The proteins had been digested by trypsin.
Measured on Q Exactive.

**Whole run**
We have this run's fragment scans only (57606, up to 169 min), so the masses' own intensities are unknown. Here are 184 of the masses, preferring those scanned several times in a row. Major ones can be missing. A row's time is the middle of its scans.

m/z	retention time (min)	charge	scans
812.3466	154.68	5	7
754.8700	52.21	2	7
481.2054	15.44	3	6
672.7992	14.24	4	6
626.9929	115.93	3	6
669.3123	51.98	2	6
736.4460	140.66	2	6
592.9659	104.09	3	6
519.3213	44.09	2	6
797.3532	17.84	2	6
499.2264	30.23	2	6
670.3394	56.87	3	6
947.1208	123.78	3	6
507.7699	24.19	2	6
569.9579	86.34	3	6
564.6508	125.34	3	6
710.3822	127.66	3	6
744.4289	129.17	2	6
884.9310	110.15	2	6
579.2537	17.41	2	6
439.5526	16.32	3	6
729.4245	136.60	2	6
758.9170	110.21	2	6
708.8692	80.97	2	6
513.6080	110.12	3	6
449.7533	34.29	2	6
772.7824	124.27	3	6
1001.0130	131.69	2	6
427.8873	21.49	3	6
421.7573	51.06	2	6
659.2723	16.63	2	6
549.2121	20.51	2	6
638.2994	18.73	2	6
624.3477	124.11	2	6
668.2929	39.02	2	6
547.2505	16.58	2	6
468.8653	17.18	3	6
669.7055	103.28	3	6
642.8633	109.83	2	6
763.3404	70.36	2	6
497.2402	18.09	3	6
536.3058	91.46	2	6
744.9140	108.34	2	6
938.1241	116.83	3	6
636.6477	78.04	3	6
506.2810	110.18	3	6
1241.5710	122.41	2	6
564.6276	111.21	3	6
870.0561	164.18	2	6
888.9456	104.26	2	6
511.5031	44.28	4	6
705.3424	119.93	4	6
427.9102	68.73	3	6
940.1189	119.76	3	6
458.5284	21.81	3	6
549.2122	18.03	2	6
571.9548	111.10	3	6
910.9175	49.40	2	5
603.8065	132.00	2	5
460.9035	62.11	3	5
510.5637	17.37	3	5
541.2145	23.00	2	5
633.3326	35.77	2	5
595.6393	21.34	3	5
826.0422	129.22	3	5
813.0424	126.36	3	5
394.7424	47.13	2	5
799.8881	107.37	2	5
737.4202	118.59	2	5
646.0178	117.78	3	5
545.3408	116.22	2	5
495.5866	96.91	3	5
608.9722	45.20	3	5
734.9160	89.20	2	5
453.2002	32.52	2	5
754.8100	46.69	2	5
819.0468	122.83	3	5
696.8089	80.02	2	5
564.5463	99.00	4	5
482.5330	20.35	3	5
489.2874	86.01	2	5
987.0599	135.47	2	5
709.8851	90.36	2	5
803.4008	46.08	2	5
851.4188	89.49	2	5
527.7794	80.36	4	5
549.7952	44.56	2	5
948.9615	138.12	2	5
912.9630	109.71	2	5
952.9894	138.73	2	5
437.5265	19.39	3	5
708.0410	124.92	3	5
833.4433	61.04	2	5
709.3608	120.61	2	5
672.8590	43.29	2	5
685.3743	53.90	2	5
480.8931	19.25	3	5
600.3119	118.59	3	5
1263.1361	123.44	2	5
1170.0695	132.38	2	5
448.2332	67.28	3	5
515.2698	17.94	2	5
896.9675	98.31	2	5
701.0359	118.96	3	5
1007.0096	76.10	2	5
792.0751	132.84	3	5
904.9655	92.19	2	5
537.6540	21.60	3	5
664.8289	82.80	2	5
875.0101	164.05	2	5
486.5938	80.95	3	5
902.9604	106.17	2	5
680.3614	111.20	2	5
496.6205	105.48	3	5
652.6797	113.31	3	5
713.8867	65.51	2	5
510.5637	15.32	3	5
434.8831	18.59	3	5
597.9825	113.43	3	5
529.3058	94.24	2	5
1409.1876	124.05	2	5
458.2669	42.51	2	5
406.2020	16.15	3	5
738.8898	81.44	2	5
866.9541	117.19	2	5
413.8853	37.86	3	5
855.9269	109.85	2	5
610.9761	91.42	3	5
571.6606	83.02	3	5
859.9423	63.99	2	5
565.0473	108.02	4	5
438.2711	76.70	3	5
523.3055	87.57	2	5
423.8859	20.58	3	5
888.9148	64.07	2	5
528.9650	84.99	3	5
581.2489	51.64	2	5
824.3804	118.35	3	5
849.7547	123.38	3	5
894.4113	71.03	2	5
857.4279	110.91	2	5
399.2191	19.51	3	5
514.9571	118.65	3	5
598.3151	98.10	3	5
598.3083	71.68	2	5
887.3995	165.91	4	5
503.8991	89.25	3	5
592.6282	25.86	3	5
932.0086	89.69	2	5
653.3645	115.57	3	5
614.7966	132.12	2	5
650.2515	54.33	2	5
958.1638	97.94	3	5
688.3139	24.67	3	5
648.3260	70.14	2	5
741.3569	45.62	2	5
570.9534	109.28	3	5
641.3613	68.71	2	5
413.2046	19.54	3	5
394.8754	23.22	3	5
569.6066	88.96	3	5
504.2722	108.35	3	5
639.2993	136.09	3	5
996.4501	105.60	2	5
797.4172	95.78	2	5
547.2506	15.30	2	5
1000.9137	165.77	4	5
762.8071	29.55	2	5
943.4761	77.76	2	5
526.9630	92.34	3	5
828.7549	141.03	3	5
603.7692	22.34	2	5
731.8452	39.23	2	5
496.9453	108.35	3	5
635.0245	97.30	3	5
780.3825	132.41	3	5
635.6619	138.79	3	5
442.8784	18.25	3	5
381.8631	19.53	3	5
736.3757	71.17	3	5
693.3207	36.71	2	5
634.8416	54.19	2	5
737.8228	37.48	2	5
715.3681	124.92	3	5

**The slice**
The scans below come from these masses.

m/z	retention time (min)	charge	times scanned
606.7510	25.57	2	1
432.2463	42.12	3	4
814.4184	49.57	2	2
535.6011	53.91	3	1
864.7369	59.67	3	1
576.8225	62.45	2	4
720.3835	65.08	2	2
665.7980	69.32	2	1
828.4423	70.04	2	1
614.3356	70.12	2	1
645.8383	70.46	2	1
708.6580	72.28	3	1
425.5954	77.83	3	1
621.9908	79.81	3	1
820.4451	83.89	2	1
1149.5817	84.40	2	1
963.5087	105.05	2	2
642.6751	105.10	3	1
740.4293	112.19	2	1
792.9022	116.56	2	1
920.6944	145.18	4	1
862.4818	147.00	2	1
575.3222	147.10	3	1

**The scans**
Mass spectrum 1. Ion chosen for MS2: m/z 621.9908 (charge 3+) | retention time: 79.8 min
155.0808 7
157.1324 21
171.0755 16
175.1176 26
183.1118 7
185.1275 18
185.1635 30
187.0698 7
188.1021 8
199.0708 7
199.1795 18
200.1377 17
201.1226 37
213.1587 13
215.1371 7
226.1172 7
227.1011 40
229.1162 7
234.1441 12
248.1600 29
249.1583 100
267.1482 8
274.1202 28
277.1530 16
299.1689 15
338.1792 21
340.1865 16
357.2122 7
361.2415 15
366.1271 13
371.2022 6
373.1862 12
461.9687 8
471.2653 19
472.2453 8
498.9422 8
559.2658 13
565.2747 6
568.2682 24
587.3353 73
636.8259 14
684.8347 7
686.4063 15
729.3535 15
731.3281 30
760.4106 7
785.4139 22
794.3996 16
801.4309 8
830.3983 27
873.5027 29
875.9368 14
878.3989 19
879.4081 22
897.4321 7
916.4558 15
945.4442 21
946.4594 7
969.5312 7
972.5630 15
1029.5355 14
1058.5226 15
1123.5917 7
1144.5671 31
Matches: {"IYSDIKDIDDVPEITK": "99%"}
Interpreted peaks: {"248.1600": "y_2", "249.1583": "a_2", "277.1530": "b_2", "340.1865": "PEI internal", "357.2122": "DIK internal", "361.2415": "y_3", "366.1271": "YSD internal", "587.3353": "y_5", "636.8259": "y_11(2+)", "686.4063": "y_6", "794.3996": "y_14(2+)", "801.4309": "y_7", "875.9368": "y_15(2+)", "916.4558": "y_8", "1029.5355": "y_9", "1144.5671": "y_10"}

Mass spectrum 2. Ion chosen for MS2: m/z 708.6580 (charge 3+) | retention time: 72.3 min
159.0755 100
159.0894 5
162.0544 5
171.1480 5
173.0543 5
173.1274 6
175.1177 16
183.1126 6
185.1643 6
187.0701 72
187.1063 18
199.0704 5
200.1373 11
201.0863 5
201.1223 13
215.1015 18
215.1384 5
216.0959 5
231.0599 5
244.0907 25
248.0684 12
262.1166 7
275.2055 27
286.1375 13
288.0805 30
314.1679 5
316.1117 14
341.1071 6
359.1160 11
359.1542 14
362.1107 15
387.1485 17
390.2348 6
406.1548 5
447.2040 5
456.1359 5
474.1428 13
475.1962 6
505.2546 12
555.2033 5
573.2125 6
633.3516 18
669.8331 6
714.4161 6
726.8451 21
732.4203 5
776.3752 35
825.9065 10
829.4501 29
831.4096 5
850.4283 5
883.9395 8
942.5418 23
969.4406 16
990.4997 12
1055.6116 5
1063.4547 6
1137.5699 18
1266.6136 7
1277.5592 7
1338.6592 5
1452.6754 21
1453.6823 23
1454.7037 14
Matches: {"DAGDDVVDAEFEEVKDDKK": "99%"}
Interpreted peaks: {"159.0755": "a_2", "173.0543": "GD internal", "187.0701": "b_2", "187.1063": "y_3-17(2+)", "201.0863": "AE internal", "215.1015": "DV internal", "216.0959": "a_3", "231.0599": "DD internal", "244.0907": "b_3", "275.2055": "y_2", "286.1375": "VDA internal", "288.0805": "GDD internal", "314.1679": "DVV internal", "316.1117": "DAE internal", "341.1071": "b_4-18", "359.1160": "b_4", "359.1542": "KDD internal", "387.1485": "GDDV internal", "390.2348": "y_3", "406.1548": "EFE internal", "456.1359": "b_5-18", "474.1428": "b_5", "505.2546": "y_4", "555.2033": "b_6-18", "573.2125": "b_6", "633.3516": "y_5", "714.4161": "y_6-18", "726.8451": "y_12(2+)", "732.4203": "y_6", "776.3752": "y_13(2+)", "825.9065": "y_14(2+)", "969.4406": "y_17(2+)", "990.4997": "y_8", "1137.5699": "y_9", "1266.6136": "y_10", "1452.6754": "y_12", "1453.6823": "y_12 isotope"}

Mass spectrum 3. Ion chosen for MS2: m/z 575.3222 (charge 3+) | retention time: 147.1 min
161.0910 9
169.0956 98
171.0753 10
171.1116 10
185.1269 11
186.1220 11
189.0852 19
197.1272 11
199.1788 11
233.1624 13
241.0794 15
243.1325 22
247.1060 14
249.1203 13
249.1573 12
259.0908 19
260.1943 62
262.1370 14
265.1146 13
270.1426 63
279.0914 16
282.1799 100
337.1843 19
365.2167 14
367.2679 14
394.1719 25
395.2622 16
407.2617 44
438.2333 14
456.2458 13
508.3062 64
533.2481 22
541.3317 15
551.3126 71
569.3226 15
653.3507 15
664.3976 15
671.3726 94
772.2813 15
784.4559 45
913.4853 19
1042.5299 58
Matches: {"TSVPALIEELYTFLK": "99%"}
Interpreted peaks: {"161.0910": "a_2", "169.0956": "PA internal", "171.0753": "b_2-18", "185.1269": "AL internal", "189.0852": "b_2", "197.1272": "VP internal", "241.0794": "EE-18 internal", "243.1325": "IE internal", "247.1060": "YT-18 internal", "249.1203": "TF internal", "259.0908": "EE internal", "260.1943": "y_2", "265.1146": "YT internal", "270.1426": "b_3-18", "282.1799": "PAL internal", "395.2622": "PALI internal", "407.2617": "y_3", "438.2333": "b_5-18", "456.2458": "b_5", "508.3062": "y_4", "541.3317": "a_6", "551.3126": "b_6-18", "569.3226": "b_6", "653.3507": "y_5-18", "664.3976": "b_7-18", "671.3726": "y_5", "784.4559": "y_6", "913.4853": "y_7", "1042.5299": "y_8"}

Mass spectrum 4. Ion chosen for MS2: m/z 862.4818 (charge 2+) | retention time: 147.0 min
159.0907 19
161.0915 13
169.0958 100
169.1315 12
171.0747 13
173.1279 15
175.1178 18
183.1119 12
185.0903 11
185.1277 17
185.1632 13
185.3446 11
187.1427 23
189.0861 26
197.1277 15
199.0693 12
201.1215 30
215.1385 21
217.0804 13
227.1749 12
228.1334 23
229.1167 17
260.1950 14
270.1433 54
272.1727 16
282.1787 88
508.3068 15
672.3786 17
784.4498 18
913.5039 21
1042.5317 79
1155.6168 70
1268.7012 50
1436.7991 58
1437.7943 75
The same neutral mass as scan 3, in a different charge state and at about the same time. Shared peaks include scan 3's b_2, y_2, y_4, y_6, y_7 and y_8.
Matches: {"TSVPALIEELYTFLK": "99%"}
Interpreted peaks: {"161.0915": "a_2", "169.0958": "PA internal", "169.1315": "VP-28 internal", "171.0747": "b_2-18", "185.1277": "AL internal", "189.0861": "b_2", "197.1277": "VP internal", "227.1749": "LI internal", "260.1950": "y_2", "270.1433": "b_3-18", "282.1787": "PAL internal", "508.3068": "y_4", "784.4498": "y_6", "913.5039": "y_7", "1042.5317": "y_8", "1155.6168": "y_9", "1268.7012": "y_10", "1436.7991": "y_12", "1437.7943": "y_12 isotope"}

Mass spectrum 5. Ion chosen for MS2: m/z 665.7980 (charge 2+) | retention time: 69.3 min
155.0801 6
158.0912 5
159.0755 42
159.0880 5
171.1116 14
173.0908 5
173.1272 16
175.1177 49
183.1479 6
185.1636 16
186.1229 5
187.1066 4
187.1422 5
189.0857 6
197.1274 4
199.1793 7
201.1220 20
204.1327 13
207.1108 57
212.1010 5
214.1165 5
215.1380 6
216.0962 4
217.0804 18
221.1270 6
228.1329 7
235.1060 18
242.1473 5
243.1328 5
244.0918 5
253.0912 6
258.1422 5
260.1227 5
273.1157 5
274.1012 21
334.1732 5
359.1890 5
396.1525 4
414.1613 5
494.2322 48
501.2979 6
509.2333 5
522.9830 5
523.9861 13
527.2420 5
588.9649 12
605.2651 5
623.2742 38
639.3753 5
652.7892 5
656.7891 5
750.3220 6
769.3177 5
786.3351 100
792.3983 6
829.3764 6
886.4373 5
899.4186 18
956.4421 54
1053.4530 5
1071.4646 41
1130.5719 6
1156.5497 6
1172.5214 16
Matches: {"SATDGLYEGFDR": "99%"}
Interpreted peaks: {"155.0801": "AT-18 internal", "158.0912": "y_1-17", "159.0755": "b_2", "171.1116": "GL internal", "173.0908": "AT internal", "175.1177": "y_1", "189.0857": "TD-28 internal", "217.0804": "TD internal", "260.1227": "b_3", "273.1157": "y_2-17", "274.1012": "TDG internal", "334.1732": "GLY internal", "414.1613": "b_5-18", "494.2322": "y_4", "527.2420": "b_6-18", "605.2651": "y_5-18", "623.2742": "y_5", "656.7891": "parent-18(2+)", "769.3177": "y_6-17", "786.3351": "y_6", "899.4186": "y_7", "956.4421": "y_8", "1053.4530": "y_9-18", "1071.4646": "y_9", "1172.5214": "y_10"}

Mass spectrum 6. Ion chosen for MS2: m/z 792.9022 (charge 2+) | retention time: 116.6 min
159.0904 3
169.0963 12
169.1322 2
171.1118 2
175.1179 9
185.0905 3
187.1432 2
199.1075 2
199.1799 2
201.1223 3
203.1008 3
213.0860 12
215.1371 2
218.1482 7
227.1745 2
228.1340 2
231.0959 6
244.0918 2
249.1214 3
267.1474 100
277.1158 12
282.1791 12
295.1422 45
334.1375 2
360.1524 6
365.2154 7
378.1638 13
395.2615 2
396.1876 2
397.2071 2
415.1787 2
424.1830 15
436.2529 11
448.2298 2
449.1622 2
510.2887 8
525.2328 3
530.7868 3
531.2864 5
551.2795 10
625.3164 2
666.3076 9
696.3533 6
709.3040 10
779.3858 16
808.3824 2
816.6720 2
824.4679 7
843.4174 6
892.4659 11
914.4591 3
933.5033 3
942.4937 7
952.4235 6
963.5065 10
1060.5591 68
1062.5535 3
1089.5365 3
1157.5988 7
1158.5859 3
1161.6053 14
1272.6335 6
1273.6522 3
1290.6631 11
Matches: {"FFETPALLDDAFAK": "99%"}
Interpreted peaks: {"169.0963": "PA internal", "171.1118": "TP-28 internal", "199.1075": "TP internal", "199.1799": "LL-28 internal", "201.1223": "y_2-17", "203.1008": "ET-28 internal", "213.0860": "ET-18 internal", "218.1482": "y_2", "227.1745": "LL internal", "231.0959": "ET internal", "249.1214": "FE-28 internal", "267.1474": "a_2", "277.1158": "FE internal", "282.1791": "PAL internal", "295.1422": "b_2", "334.1375": "DAF internal", "360.1524": "FET-18 internal", "365.2154": "y_3", "378.1638": "FET internal", "395.2615": "PALL internal", "396.1876": "a_3", "415.1787": "LDDA internal", "424.1830": "b_3", "436.2529": "y_4", "449.1622": "DDAF internal", "510.2887": "PALLD internal", "525.2328": "b_4", "530.7868": "y_10(2+)", "551.2795": "y_5", "625.3164": "PALLDD internal", "666.3076": "y_6", "779.3858": "y_7", "892.4659": "y_8", "963.5065": "y_9", "1060.5591": "y_10", "1161.6053": "y_11", "1272.6335": "y_12-18", "1290.6631": "y_12"}

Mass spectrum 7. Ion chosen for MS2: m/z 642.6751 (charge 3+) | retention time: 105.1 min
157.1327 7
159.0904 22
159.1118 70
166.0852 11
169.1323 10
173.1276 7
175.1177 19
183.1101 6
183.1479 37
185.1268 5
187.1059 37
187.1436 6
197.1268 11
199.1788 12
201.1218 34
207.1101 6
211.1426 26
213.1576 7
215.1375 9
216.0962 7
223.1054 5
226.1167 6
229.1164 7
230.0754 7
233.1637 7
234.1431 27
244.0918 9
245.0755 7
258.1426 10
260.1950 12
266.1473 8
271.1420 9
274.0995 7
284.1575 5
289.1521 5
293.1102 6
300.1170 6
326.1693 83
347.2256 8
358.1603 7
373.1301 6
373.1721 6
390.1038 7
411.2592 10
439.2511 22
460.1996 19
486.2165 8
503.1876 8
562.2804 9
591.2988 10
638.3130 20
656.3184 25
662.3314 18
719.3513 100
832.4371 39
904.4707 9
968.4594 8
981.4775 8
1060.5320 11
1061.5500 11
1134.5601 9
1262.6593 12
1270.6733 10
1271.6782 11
Matches: {"SVADSPVPIDIIGADELSK": "99%"}
Interpreted peaks: {"159.1118": "a_2", "169.1323": "PV-28 internal", "173.1276": "LS-28 internal", "183.1101": "LS-18 internal", "183.1479": "PI-28 internal", "187.1059": "b_2", "197.1268": "PV internal", "201.1218": "LS internal", "211.1426": "PI internal", "229.1164": "ID internal", "234.1431": "y_2", "244.0918": "GAD internal", "245.0755": "DE internal", "258.1426": "b_3", "266.1473": "SPV-18 internal", "274.0995": "ADS internal", "284.1575": "SPV internal", "300.1170": "DSP internal", "326.1693": "PID internal", "347.2256": "y_3", "358.1603": "DEL internal", "373.1301": "GADE internal", "373.1721": "b_4", "439.2511": "PIDI internal", "460.1996": "b_5", "591.2988": "y_5", "638.3130": "b_7-18", "656.3184": "b_7", "662.3314": "y_6", "719.3513": "y_7", "832.4371": "y_8", "981.4775": "b_10", "1060.5320": "y_10", "1270.6733": "y_12", "1271.6782": "y_12 isotope"}

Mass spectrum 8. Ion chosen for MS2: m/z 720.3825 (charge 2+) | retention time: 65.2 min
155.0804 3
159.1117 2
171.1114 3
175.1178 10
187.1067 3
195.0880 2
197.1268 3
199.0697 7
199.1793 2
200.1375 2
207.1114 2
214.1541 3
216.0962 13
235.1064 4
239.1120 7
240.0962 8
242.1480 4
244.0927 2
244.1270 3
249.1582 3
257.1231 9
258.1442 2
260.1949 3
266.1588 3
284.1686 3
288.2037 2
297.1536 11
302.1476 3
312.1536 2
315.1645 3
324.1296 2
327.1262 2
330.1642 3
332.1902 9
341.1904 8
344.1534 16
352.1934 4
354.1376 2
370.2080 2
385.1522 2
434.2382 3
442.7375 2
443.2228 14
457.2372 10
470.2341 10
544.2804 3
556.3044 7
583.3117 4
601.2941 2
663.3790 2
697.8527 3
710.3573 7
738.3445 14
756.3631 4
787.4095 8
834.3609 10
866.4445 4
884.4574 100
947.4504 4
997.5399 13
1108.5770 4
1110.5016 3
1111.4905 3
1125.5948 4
Matches: {"VSQQLPGFIEGHK": "99%"}
Interpreted peaks: {"155.0804": "PG internal", "159.1117": "a_2", "187.1067": "b_2", "195.0880": "GH internal", "214.1541": "QL-28 internal", "216.0962": "SQ internal", "242.1480": "QL internal", "257.1231": "QQ internal", "266.1588": "y_2-18", "284.1686": "y_2", "297.1536": "b_3-18", "302.1476": "PGF internal", "315.1645": "b_3", "324.1296": "EGH internal", "341.1904": "y_3", "344.1534": "SQQ internal", "370.2080": "QQL internal", "442.7375": "y_8(2+)", "443.2228": "b_4", "457.2372": "SQQL internal", "470.2341": "y_4", "556.3044": "b_5", "583.3117": "y_5", "601.2941": "PGFIEG internal", "787.4095": "y_7", "866.4445": "y_8-18", "884.4574": "y_8", "997.5399": "y_9", "1108.5770": "y_10-17", "1125.5948": "y_10"}

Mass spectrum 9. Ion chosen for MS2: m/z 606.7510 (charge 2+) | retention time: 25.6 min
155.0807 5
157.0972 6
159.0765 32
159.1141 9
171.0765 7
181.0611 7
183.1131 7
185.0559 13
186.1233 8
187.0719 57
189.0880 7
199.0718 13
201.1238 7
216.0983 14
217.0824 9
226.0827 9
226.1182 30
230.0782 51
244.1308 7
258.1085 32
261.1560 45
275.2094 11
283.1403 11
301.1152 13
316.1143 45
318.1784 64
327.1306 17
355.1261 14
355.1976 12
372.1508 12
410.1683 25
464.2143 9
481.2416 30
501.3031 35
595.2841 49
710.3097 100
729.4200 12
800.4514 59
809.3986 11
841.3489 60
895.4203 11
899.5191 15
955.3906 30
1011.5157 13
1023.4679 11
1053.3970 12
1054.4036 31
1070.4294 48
Matches: {"AADNMDNYGNK": "99%"}
Interpreted peaks: {"159.0765": "AD-28 internal", "187.0719": "AD internal", "230.0782": "DN internal", "244.1308": "y_2-17", "258.1085": "b_3", "261.1560": "y_2", "301.1152": "ADN internal", "318.1784": "y_3", "355.1261": "b_4-17", "372.1508": "b_4", "464.2143": "y_4-17", "481.2416": "y_4", "595.2841": "y_5", "710.3097": "y_6", "841.3489": "y_7", "955.3906": "y_8", "1053.3970": "y_9-17", "1070.4294": "y_9"}

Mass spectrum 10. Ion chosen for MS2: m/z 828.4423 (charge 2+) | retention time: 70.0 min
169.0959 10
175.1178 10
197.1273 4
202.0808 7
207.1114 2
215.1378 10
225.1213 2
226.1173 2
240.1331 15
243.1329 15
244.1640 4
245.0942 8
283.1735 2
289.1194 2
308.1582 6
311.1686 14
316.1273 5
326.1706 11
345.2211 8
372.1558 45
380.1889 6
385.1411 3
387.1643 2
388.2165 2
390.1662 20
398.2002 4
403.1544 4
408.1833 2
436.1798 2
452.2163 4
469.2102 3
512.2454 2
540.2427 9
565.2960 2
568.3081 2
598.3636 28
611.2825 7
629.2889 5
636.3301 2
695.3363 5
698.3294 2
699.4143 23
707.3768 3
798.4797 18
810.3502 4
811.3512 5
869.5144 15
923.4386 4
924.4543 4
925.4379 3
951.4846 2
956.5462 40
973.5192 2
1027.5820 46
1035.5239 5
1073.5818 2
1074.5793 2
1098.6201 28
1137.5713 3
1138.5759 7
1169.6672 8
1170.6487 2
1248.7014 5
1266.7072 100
Matches: {"ELM(+15.99)PAAASAVTPGVGLR": "99%"}
Interpreted peaks: {"169.0959": "PA internal", "175.1178": "y_1", "215.1378": "a_2", "225.1213": "b_2-18", "240.1331": "PAA internal", "243.1329": "b_2", "245.0942": "M(+15.99)P internal", "311.1686": "PAAA internal", "326.1706": "b_3-64", "345.2211": "y_3", "372.1558": "b_3-18", "387.1643": "M(+15.99)PAA internal", "390.1662": "b_3", "398.2002": "PAAAS internal", "469.2102": "b_4-18", "540.2427": "b_5-18", "565.2960": "b_6-64", "598.3636": "y_6", "611.2825": "b_6-18", "629.2889": "b_6", "636.3301": "b_7-64", "699.4143": "y_7", "707.3768": "y_15(2+)", "798.4797": "y_8", "869.5144": "y_9", "956.5462": "y_10", "1027.5820": "y_11", "1098.6201": "y_12", "1169.6672": "y_13", "1248.7014": "y_14-18", "1266.7072": "y_14"}

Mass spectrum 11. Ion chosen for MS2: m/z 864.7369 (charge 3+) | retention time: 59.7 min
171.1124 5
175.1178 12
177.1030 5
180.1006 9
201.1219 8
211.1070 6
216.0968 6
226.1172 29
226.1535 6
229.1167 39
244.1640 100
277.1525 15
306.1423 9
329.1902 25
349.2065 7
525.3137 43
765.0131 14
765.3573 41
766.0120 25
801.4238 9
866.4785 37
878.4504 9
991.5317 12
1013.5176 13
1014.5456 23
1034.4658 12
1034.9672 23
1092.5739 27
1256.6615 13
Matches: {"IDAPQSEQENC(+57.02)VAHNGSMVPVPGR": "60%"}
Interpreted peaks: {"175.1178": "y_1", "201.1219": "a_2", "211.1070": "b_2-18", "229.1167": "b_2", "329.1902": "y_3", "525.3137": "y_5", "765.0131": "y_21(3+)", "1013.5176": "y_10"}

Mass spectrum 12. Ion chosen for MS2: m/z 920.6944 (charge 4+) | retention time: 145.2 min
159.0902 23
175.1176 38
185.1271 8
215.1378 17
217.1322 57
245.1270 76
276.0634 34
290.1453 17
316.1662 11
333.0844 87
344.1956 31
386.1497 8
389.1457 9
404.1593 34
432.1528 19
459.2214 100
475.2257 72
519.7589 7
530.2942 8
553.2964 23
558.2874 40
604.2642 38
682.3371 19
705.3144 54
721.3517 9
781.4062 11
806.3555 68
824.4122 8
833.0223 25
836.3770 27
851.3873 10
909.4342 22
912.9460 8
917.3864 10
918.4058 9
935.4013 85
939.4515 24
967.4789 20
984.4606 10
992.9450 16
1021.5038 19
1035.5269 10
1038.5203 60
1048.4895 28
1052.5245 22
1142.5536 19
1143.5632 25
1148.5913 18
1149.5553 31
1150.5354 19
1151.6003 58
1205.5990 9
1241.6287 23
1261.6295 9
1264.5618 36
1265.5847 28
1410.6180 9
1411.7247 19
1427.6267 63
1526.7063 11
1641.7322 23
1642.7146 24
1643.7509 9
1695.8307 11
Matches: {"VPLDNLEWALIC(+57.02)DGVPFVDVYDTLETTEGQDR": "99%"}
Interpreted peaks: {"159.0902": "immonium W", "175.1176": "y_1", "185.1271": "AL internal", "215.1378": "TL internal", "217.1322": "PF-28 internal", "245.1270": "PF internal", "276.0634": "C(+57.02)D internal", "290.1453": "y_2", "333.0844": "C(+57.02)DG internal", "344.1956": "VPF internal", "389.1457": "IC(+57.02)D internal", "432.1528": "C(+57.02)DGV internal", "459.2214": "PFVD internal", "475.2257": "y_4", "553.2964": "PLDNL internal", "558.2874": "PFVDV internal", "604.2642": "y_5", "682.3371": "PLDNLE internal", "705.3144": "y_6", "721.3517": "PFVDVY internal", "781.4062": "b_7", "806.3555": "y_7", "917.3864": "y_8-18", "935.4013": "y_8", "967.4789": "b_8", "984.4606": "y_17-17(2+)", "992.9450": "y_17(2+)", "1021.5038": "b_9-17", "1038.5203": "b_9", "1048.4895": "y_9", "1149.5553": "y_10", "1151.6003": "b_10", "1264.5618": "y_11", "1410.6180": "y_12-17", "1427.6267": "y_12", "1526.7063": "y_13", "1641.7322": "y_14", "1695.8307": "b_15"}

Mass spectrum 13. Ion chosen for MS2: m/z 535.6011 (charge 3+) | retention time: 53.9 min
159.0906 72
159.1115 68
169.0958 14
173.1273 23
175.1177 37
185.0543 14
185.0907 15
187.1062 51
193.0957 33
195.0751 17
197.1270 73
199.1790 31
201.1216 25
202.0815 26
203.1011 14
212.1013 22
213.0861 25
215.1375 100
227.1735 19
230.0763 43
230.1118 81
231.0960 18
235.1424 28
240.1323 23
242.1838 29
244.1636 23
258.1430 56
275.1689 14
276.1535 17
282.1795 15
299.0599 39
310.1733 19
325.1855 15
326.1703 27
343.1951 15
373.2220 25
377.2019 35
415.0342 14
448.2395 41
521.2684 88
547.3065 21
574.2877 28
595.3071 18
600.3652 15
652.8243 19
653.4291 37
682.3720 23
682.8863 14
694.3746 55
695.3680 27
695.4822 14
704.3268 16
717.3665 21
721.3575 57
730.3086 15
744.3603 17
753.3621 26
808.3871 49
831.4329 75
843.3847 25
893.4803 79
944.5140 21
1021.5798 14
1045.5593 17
Matches: {"VSNDGSTLHFVATEK": "99%"}
Interpreted peaks: {"159.1115": "a_2", "169.0958": "b_2-18", "187.1062": "b_2", "258.1430": "y_2-18", "276.1535": "y_2", "377.2019": "y_3", "448.2395": "y_4", "547.3065": "y_5", "595.3071": "y_11(2+)", "652.8243": "y_12(2+)", "694.3746": "y_6", "744.3603": "y_14-18(2+)", "753.3621": "y_14(2+)", "831.4329": "y_7", "944.5140": "y_8", "1045.5593": "y_9"}

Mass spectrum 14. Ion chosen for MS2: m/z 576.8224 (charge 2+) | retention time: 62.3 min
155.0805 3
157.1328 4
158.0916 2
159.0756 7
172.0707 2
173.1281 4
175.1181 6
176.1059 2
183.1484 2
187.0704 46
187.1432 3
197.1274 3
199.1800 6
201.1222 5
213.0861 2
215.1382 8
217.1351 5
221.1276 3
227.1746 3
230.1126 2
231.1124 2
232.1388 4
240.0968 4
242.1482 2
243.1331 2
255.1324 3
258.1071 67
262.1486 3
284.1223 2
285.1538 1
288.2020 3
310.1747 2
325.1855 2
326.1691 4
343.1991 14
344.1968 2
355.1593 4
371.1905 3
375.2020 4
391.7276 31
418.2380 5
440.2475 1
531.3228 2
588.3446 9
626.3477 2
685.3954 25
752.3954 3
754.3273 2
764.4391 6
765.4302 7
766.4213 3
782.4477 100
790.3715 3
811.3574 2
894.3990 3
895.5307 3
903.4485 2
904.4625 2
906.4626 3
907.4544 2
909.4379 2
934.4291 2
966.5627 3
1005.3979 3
Matches: {"GEALPPGIGVSR": "99%"}
Interpreted peaks: {"155.0805": "PG internal", "158.0916": "y_1-17", "159.0756": "a_2", "175.1181": "y_1", "187.0704": "b_2", "230.1126": "a_3", "240.0968": "b_3-18", "258.1071": "b_3", "262.1486": "y_2", "325.1855": "PGIG internal", "343.1991": "y_7(2+)", "371.1905": "b_4", "391.7276": "y_8(2+)", "418.2380": "y_4", "531.3228": "y_5", "588.3446": "y_6", "685.3954": "y_7", "764.4391": "y_8-18", "782.4477": "y_8", "895.5307": "y_9", "966.5627": "y_10"}

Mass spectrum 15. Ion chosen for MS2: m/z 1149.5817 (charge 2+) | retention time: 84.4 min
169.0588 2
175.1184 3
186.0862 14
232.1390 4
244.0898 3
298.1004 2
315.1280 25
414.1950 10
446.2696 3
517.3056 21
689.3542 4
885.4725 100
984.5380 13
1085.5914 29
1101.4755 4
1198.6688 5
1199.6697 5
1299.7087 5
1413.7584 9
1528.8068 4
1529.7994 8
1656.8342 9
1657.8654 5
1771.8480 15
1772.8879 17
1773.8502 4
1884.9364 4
Matches: {"GQEVIDQDNTITVPVGDATLGR": "99%"}
Interpreted peaks: {"169.0588": "b_2-17", "175.1184": "y_1", "186.0862": "b_2", "232.1390": "y_2", "244.0898": "DQ internal", "298.1004": "b_3-17", "315.1280": "b_3", "414.1950": "b_4", "446.2696": "y_4", "517.3056": "y_5", "689.3542": "y_7", "885.4725": "y_9", "984.5380": "y_10", "1085.5914": "y_11", "1198.6688": "y_12", "1199.6697": "y_12 isotope", "1299.7087": "y_13", "1413.7584": "y_14", "1656.8342": "y_16", "1884.9364": "y_18"}

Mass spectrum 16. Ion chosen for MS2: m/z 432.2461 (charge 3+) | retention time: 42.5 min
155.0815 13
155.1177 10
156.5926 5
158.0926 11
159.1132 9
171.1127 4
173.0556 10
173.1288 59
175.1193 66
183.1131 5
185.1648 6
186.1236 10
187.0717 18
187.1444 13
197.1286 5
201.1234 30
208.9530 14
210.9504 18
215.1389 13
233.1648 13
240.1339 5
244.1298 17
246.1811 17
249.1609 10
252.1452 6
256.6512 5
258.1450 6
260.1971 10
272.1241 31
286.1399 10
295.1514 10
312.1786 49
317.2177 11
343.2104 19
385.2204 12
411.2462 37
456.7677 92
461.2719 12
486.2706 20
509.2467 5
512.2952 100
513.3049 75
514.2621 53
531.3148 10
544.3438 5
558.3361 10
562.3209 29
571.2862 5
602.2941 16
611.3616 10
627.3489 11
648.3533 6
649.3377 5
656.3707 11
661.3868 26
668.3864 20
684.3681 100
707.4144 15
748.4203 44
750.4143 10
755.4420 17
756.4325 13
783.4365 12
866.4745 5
Matches: {"IRDELGVTVHR": "99%"}
Interpreted peaks: {"156.5926": "y_2(2+)", "158.0926": "y_1-17", "175.1193": "y_1", "240.1339": "GVT-18 internal", "256.6512": "y_4(2+)", "258.1450": "GVT internal", "295.1514": "y_2-17", "312.1786": "y_2", "385.2204": "b_3", "411.2462": "y_3", "486.2706": "a_4", "512.2952": "y_4", "514.2621": "b_4", "611.3616": "y_5", "627.3489": "b_5", "656.3707": "a_6", "668.3864": "y_6", "684.3681": "b_6", "755.4420": "a_7", "783.4365": "b_7", "866.4745": "b_8-18"}

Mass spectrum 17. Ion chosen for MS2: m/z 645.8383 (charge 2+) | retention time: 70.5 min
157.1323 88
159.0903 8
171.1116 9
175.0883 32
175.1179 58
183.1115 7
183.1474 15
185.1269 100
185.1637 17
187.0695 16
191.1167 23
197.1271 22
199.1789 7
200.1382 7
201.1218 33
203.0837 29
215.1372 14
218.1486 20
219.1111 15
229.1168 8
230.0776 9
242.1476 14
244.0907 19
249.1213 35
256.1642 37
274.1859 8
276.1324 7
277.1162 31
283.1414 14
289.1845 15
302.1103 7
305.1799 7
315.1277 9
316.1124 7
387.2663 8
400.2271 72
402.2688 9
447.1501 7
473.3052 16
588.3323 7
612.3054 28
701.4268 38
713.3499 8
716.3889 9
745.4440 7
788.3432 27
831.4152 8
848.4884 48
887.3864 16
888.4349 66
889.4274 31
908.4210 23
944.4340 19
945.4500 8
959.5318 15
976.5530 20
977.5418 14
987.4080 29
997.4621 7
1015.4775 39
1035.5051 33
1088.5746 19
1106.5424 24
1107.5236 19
Matches: {"ALAFGDQDALAAK": "99%"}
Interpreted peaks: {"157.1323": "a_2", "185.1269": "b_2", "200.1382": "y_2-18", "201.1218": "y_2-17", "218.1486": "y_2", "256.1642": "b_3", "276.1324": "AFG internal", "289.1845": "y_3", "315.1277": "QDA internal", "402.2688": "y_4", "473.3052": "y_5", "588.3323": "y_6", "716.3889": "y_7", "831.4152": "y_8", "888.4349": "y_9", "1035.5051": "y_10", "1106.5424": "y_11"}

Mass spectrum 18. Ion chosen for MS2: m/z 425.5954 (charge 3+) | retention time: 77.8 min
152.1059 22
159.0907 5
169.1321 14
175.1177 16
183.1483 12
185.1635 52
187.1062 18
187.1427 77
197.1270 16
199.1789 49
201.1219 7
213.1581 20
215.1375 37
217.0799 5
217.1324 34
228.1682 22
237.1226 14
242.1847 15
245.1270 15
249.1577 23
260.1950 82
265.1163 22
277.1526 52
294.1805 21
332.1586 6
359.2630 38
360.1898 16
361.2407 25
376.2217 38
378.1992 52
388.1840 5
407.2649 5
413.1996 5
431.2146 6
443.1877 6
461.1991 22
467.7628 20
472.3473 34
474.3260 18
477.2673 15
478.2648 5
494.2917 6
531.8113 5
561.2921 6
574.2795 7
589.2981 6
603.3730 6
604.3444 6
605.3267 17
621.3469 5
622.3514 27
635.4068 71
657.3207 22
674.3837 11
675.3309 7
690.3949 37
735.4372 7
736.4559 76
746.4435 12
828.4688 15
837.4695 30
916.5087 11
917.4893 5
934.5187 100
Matches: {"IVKPFSELTIK": "99%"}
Interpreted peaks: {"185.1635": "a_2", "213.1581": "b_2", "242.1847": "y_2-18", "260.1950": "y_2", "332.1586": "PFS internal", "361.2407": "y_3", "461.1991": "PFSE internal", "467.7628": "y_8(2+)", "474.3260": "y_4", "531.8113": "y_9(2+)", "574.2795": "PFSEL internal", "603.3730": "y_5", "675.3309": "PFSELT internal", "690.3949": "y_6", "837.4695": "y_7", "916.5087": "y_8-18", "917.4893": "y_8-17", "934.5187": "y_8"}

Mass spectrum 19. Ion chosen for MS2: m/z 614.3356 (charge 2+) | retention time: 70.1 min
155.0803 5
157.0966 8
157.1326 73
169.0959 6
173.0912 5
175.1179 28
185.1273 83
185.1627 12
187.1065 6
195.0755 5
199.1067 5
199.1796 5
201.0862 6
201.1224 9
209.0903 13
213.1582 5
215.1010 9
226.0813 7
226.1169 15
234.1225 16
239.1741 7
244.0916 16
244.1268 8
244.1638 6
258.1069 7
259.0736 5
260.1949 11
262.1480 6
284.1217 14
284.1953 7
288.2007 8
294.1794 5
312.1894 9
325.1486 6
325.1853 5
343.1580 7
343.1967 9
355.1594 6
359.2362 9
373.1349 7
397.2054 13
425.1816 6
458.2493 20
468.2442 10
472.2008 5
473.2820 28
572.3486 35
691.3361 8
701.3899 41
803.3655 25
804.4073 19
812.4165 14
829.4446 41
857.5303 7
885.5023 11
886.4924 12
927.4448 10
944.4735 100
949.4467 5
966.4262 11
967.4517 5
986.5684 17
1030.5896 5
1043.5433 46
Matches: {"ALVDQEVNALR": "99%"}
Interpreted peaks: {"157.1326": "a_2", "175.1179": "y_1", "185.1273": "b_2", "185.1627": "LV-28 internal", "187.1065": "VD-28 internal", "213.1582": "LV internal", "215.1010": "VD internal", "244.0916": "DQ internal", "258.1069": "QE internal", "284.1953": "b_3", "288.2007": "y_2", "343.1580": "VDQ internal", "359.2362": "y_3", "373.1349": "DQE internal", "472.2008": "VDQE internal", "473.2820": "y_4", "572.3486": "y_5", "701.3899": "y_6", "812.4165": "y_7-17", "829.4446": "y_7", "927.4448": "y_8-17", "944.4735": "y_8", "1043.5433": "y_9"}

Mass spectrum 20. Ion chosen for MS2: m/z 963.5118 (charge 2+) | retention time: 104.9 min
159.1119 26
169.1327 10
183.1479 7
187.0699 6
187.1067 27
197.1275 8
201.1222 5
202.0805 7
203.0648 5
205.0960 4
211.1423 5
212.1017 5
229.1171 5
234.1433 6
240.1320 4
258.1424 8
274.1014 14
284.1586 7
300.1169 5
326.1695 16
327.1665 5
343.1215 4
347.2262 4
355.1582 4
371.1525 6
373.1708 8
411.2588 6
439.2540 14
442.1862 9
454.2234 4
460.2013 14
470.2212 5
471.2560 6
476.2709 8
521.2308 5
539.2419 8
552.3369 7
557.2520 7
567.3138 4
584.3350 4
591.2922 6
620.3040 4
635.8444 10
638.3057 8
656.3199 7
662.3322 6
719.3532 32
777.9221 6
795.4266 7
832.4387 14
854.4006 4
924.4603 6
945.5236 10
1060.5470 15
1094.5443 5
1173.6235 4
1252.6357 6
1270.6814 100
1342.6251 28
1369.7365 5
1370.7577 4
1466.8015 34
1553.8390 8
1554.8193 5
Same neutral mass as scan 7, at another charge and at about the same time. The peaks in common include scan 7's y_2, y_3, y_5, y_6, y_7, y_8, y_10 and y_12.
Matches: {"SVADSPVPIDIIGADELSK": "99%"}
Interpreted peaks: {"159.1119": "a_2", "169.1327": "PV-28 internal", "183.1479": "PI-28 internal", "187.0699": "AD internal", "187.1067": "b_2", "197.1275": "PV internal", "201.1222": "LS internal", "203.0648": "DS internal", "211.1423": "PI internal", "229.1171": "ID internal", "234.1433": "y_2", "240.1320": "b_3-18", "258.1424": "b_3", "274.1014": "ADS internal", "284.1586": "SPV internal", "300.1169": "DSP internal", "326.1695": "PID internal", "347.2262": "y_3", "355.1582": "b_4-18", "371.1525": "ADSP internal", "373.1708": "b_4", "439.2540": "PIDI internal", "442.1862": "b_5-18", "460.2013": "b_5", "476.2709": "y_4", "539.2419": "b_6-18", "552.3369": "PIDII internal", "557.2520": "b_6", "591.2922": "y_5", "635.8444": "y_12(2+)", "638.3057": "b_7-18", "656.3199": "b_7", "662.3322": "y_6", "719.3532": "y_7", "832.4387": "y_8", "945.5236": "y_9", "1060.5470": "y_10", "1173.6235": "y_11", "1270.6814": "y_12", "1369.7365": "y_13", "1466.8015": "y_14", "1553.8390": "y_15"}

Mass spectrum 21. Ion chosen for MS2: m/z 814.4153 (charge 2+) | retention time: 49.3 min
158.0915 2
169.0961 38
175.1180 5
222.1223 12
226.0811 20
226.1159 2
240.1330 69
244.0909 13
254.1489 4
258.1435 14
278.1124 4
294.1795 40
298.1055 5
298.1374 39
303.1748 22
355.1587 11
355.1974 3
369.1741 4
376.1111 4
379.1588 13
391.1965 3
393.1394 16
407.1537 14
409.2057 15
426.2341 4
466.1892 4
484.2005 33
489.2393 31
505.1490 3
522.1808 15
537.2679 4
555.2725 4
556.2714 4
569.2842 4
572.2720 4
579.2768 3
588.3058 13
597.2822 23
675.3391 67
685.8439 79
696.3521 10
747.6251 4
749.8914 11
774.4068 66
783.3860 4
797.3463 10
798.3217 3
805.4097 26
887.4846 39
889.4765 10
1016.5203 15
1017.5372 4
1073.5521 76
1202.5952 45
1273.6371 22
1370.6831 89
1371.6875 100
Matches: {"EKPAEGEIVSVGEGAR": "99%"}
Interpreted peaks: {"158.0915": "y_1-17", "169.0961": "PA internal", "175.1180": "y_1", "226.0811": "GEG-18 internal", "240.1330": "b_2-18", "244.0909": "GEG internal", "258.1435": "b_2", "298.1374": "PAE internal", "303.1748": "y_3", "355.1587": "PAEG internal", "355.1974": "b_3", "409.2057": "b_4-17", "426.2341": "b_4", "484.2005": "PAEGE internal", "489.2393": "y_5", "537.2679": "b_5-18", "555.2725": "b_5", "588.3058": "y_6", "597.2822": "PAEGEI internal", "675.3391": "y_7", "685.8439": "y_14(2+)", "749.8914": "y_15(2+)", "774.4068": "y_8", "805.4097": "parent-18(2+)", "887.4846": "y_9", "1073.5521": "y_11", "1202.5952": "y_12", "1273.6371": "y_13", "1370.6831": "y_14", "1371.6875": "y_14 isotope"}

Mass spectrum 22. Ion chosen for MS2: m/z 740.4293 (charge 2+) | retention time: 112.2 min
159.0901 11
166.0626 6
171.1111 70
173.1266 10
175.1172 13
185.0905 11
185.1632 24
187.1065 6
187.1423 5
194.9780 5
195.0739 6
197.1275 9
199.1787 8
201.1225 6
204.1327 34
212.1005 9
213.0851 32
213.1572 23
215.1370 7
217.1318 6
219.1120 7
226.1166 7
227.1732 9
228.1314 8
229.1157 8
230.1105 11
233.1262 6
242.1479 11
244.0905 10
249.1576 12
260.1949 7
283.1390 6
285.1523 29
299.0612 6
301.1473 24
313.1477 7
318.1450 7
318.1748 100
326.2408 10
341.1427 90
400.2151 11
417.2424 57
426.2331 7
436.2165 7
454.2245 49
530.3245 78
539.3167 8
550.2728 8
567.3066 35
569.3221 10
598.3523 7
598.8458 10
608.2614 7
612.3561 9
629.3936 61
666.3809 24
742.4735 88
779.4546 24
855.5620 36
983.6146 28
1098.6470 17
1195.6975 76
Matches: {"GLNPDQILVLVNGK": "99%"}
Interpreted peaks: {"171.1111": "b_2", "185.0905": "PD-28 internal", "185.1632": "LV-28 internal", "187.1065": "y_2-17", "199.1787": "IL-28 internal", "204.1327": "y_2", "212.1005": "NP internal", "213.0851": "PD internal", "213.1572": "LV internal", "227.1732": "IL internal", "228.1314": "LN internal", "242.1479": "QI internal", "244.0905": "DQ internal", "285.1523": "b_3", "301.1473": "y_3-17", "318.1748": "y_3", "326.2408": "ILV internal", "341.1427": "PDQ internal", "400.2151": "y_4-17", "417.2424": "y_4", "454.2245": "PDQI internal", "530.3245": "y_5", "567.3066": "PDQIL internal", "598.3523": "y_11(2+)", "608.2614": "b_6-17", "629.3936": "y_6", "666.3809": "PDQILV internal", "742.4735": "y_7", "855.5620": "y_8", "983.6146": "y_9", "1098.6470": "y_10", "1195.6975": "y_11"}

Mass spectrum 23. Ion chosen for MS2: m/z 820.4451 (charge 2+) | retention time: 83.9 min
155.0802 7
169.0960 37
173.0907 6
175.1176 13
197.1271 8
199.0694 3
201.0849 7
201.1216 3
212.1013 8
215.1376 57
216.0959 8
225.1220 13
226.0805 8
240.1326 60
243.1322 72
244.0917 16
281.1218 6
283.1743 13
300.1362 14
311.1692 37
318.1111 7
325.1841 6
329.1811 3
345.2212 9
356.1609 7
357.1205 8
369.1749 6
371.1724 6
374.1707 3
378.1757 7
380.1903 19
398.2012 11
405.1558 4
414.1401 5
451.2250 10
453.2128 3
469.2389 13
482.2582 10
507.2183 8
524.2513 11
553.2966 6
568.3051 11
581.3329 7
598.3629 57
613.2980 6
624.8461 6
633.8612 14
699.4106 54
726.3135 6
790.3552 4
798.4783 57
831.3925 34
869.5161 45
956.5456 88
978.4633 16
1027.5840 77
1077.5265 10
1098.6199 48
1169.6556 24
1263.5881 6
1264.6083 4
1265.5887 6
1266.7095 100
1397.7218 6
Relative to scan 10, the neutral mass is about 15.99 Da lighter. Shared peaks include that scan's y_7, y_8, y_9, y_10, y_11, y_12, y_13 and y_14. Moved by the same mass: scan 10's b_3 to 374.1707, b_6 to 613.2980.
Matches: {"ELMPAAASAVTPGVGLR": "99%"}
Interpreted peaks: {"155.0802": "PG internal", "169.0960": "PA internal", "175.1176": "y_1", "201.1216": "VT internal", "215.1376": "a_2", "225.1220": "b_2-18", "240.1326": "PAA internal", "243.1322": "b_2", "300.1362": "MPA internal", "311.1692": "PAAA internal", "329.1811": "ASAV internal", "345.2212": "y_3", "356.1609": "b_3-18", "371.1724": "MPAA internal", "374.1707": "b_3", "398.2012": "PAAAS internal", "453.2128": "b_4-18", "469.2389": "PAAASA internal", "524.2513": "b_5-18", "581.3329": "y_6-17", "598.3629": "y_6", "613.2980": "b_6", "633.8612": "y_14(2+)", "699.4106": "y_7", "798.4783": "y_8", "869.5161": "y_9", "956.5456": "y_10", "1027.5840": "y_11", "1098.6199": "y_12", "1169.6556": "y_13", "1266.7095": "y_14"}

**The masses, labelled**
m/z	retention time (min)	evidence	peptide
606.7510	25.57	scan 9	AADNMDNYGNK
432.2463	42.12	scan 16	IRDELGVTVHR
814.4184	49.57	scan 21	EKPAEGEIVSVGEGAR
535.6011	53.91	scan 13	VSNDGSTLHFVATEK
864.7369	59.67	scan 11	IDAPQSEQENC(+57.02)VAHNGSMVPVPGR (uncertain)
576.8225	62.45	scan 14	GEALPPGIGVSR
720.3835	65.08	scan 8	VSQQLPGFIEGHK
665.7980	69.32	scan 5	SATDGLYEGFDR
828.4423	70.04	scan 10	ELM(+15.99)PAAASAVTPGVGLR
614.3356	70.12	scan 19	ALVDQEVNALR
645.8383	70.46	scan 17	ALAFGDQDALAAK
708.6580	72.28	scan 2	DAGDDVVDAEFEEVKDDKK
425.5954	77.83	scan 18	IVKPFSELTIK
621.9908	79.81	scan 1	IYSDIKDIDDVPEITK
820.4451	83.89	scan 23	ELMPAAASAVTPGVGLR
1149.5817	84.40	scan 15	GQEVIDQDNTITVPVGDATLGR
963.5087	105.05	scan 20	SVADSPVPIDIIGADELSK
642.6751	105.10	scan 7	SVADSPVPIDIIGADELSK
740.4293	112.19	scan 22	GLNPDQILVLVNGK
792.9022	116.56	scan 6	FFETPALLDDAFAK
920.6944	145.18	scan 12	VPLDNLEWALIC(+57.02)DGVPFVDVYDTLETTEGQDR
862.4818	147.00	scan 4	TSVPALIEELYTFLK
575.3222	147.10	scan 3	TSVPALIEELYTFLK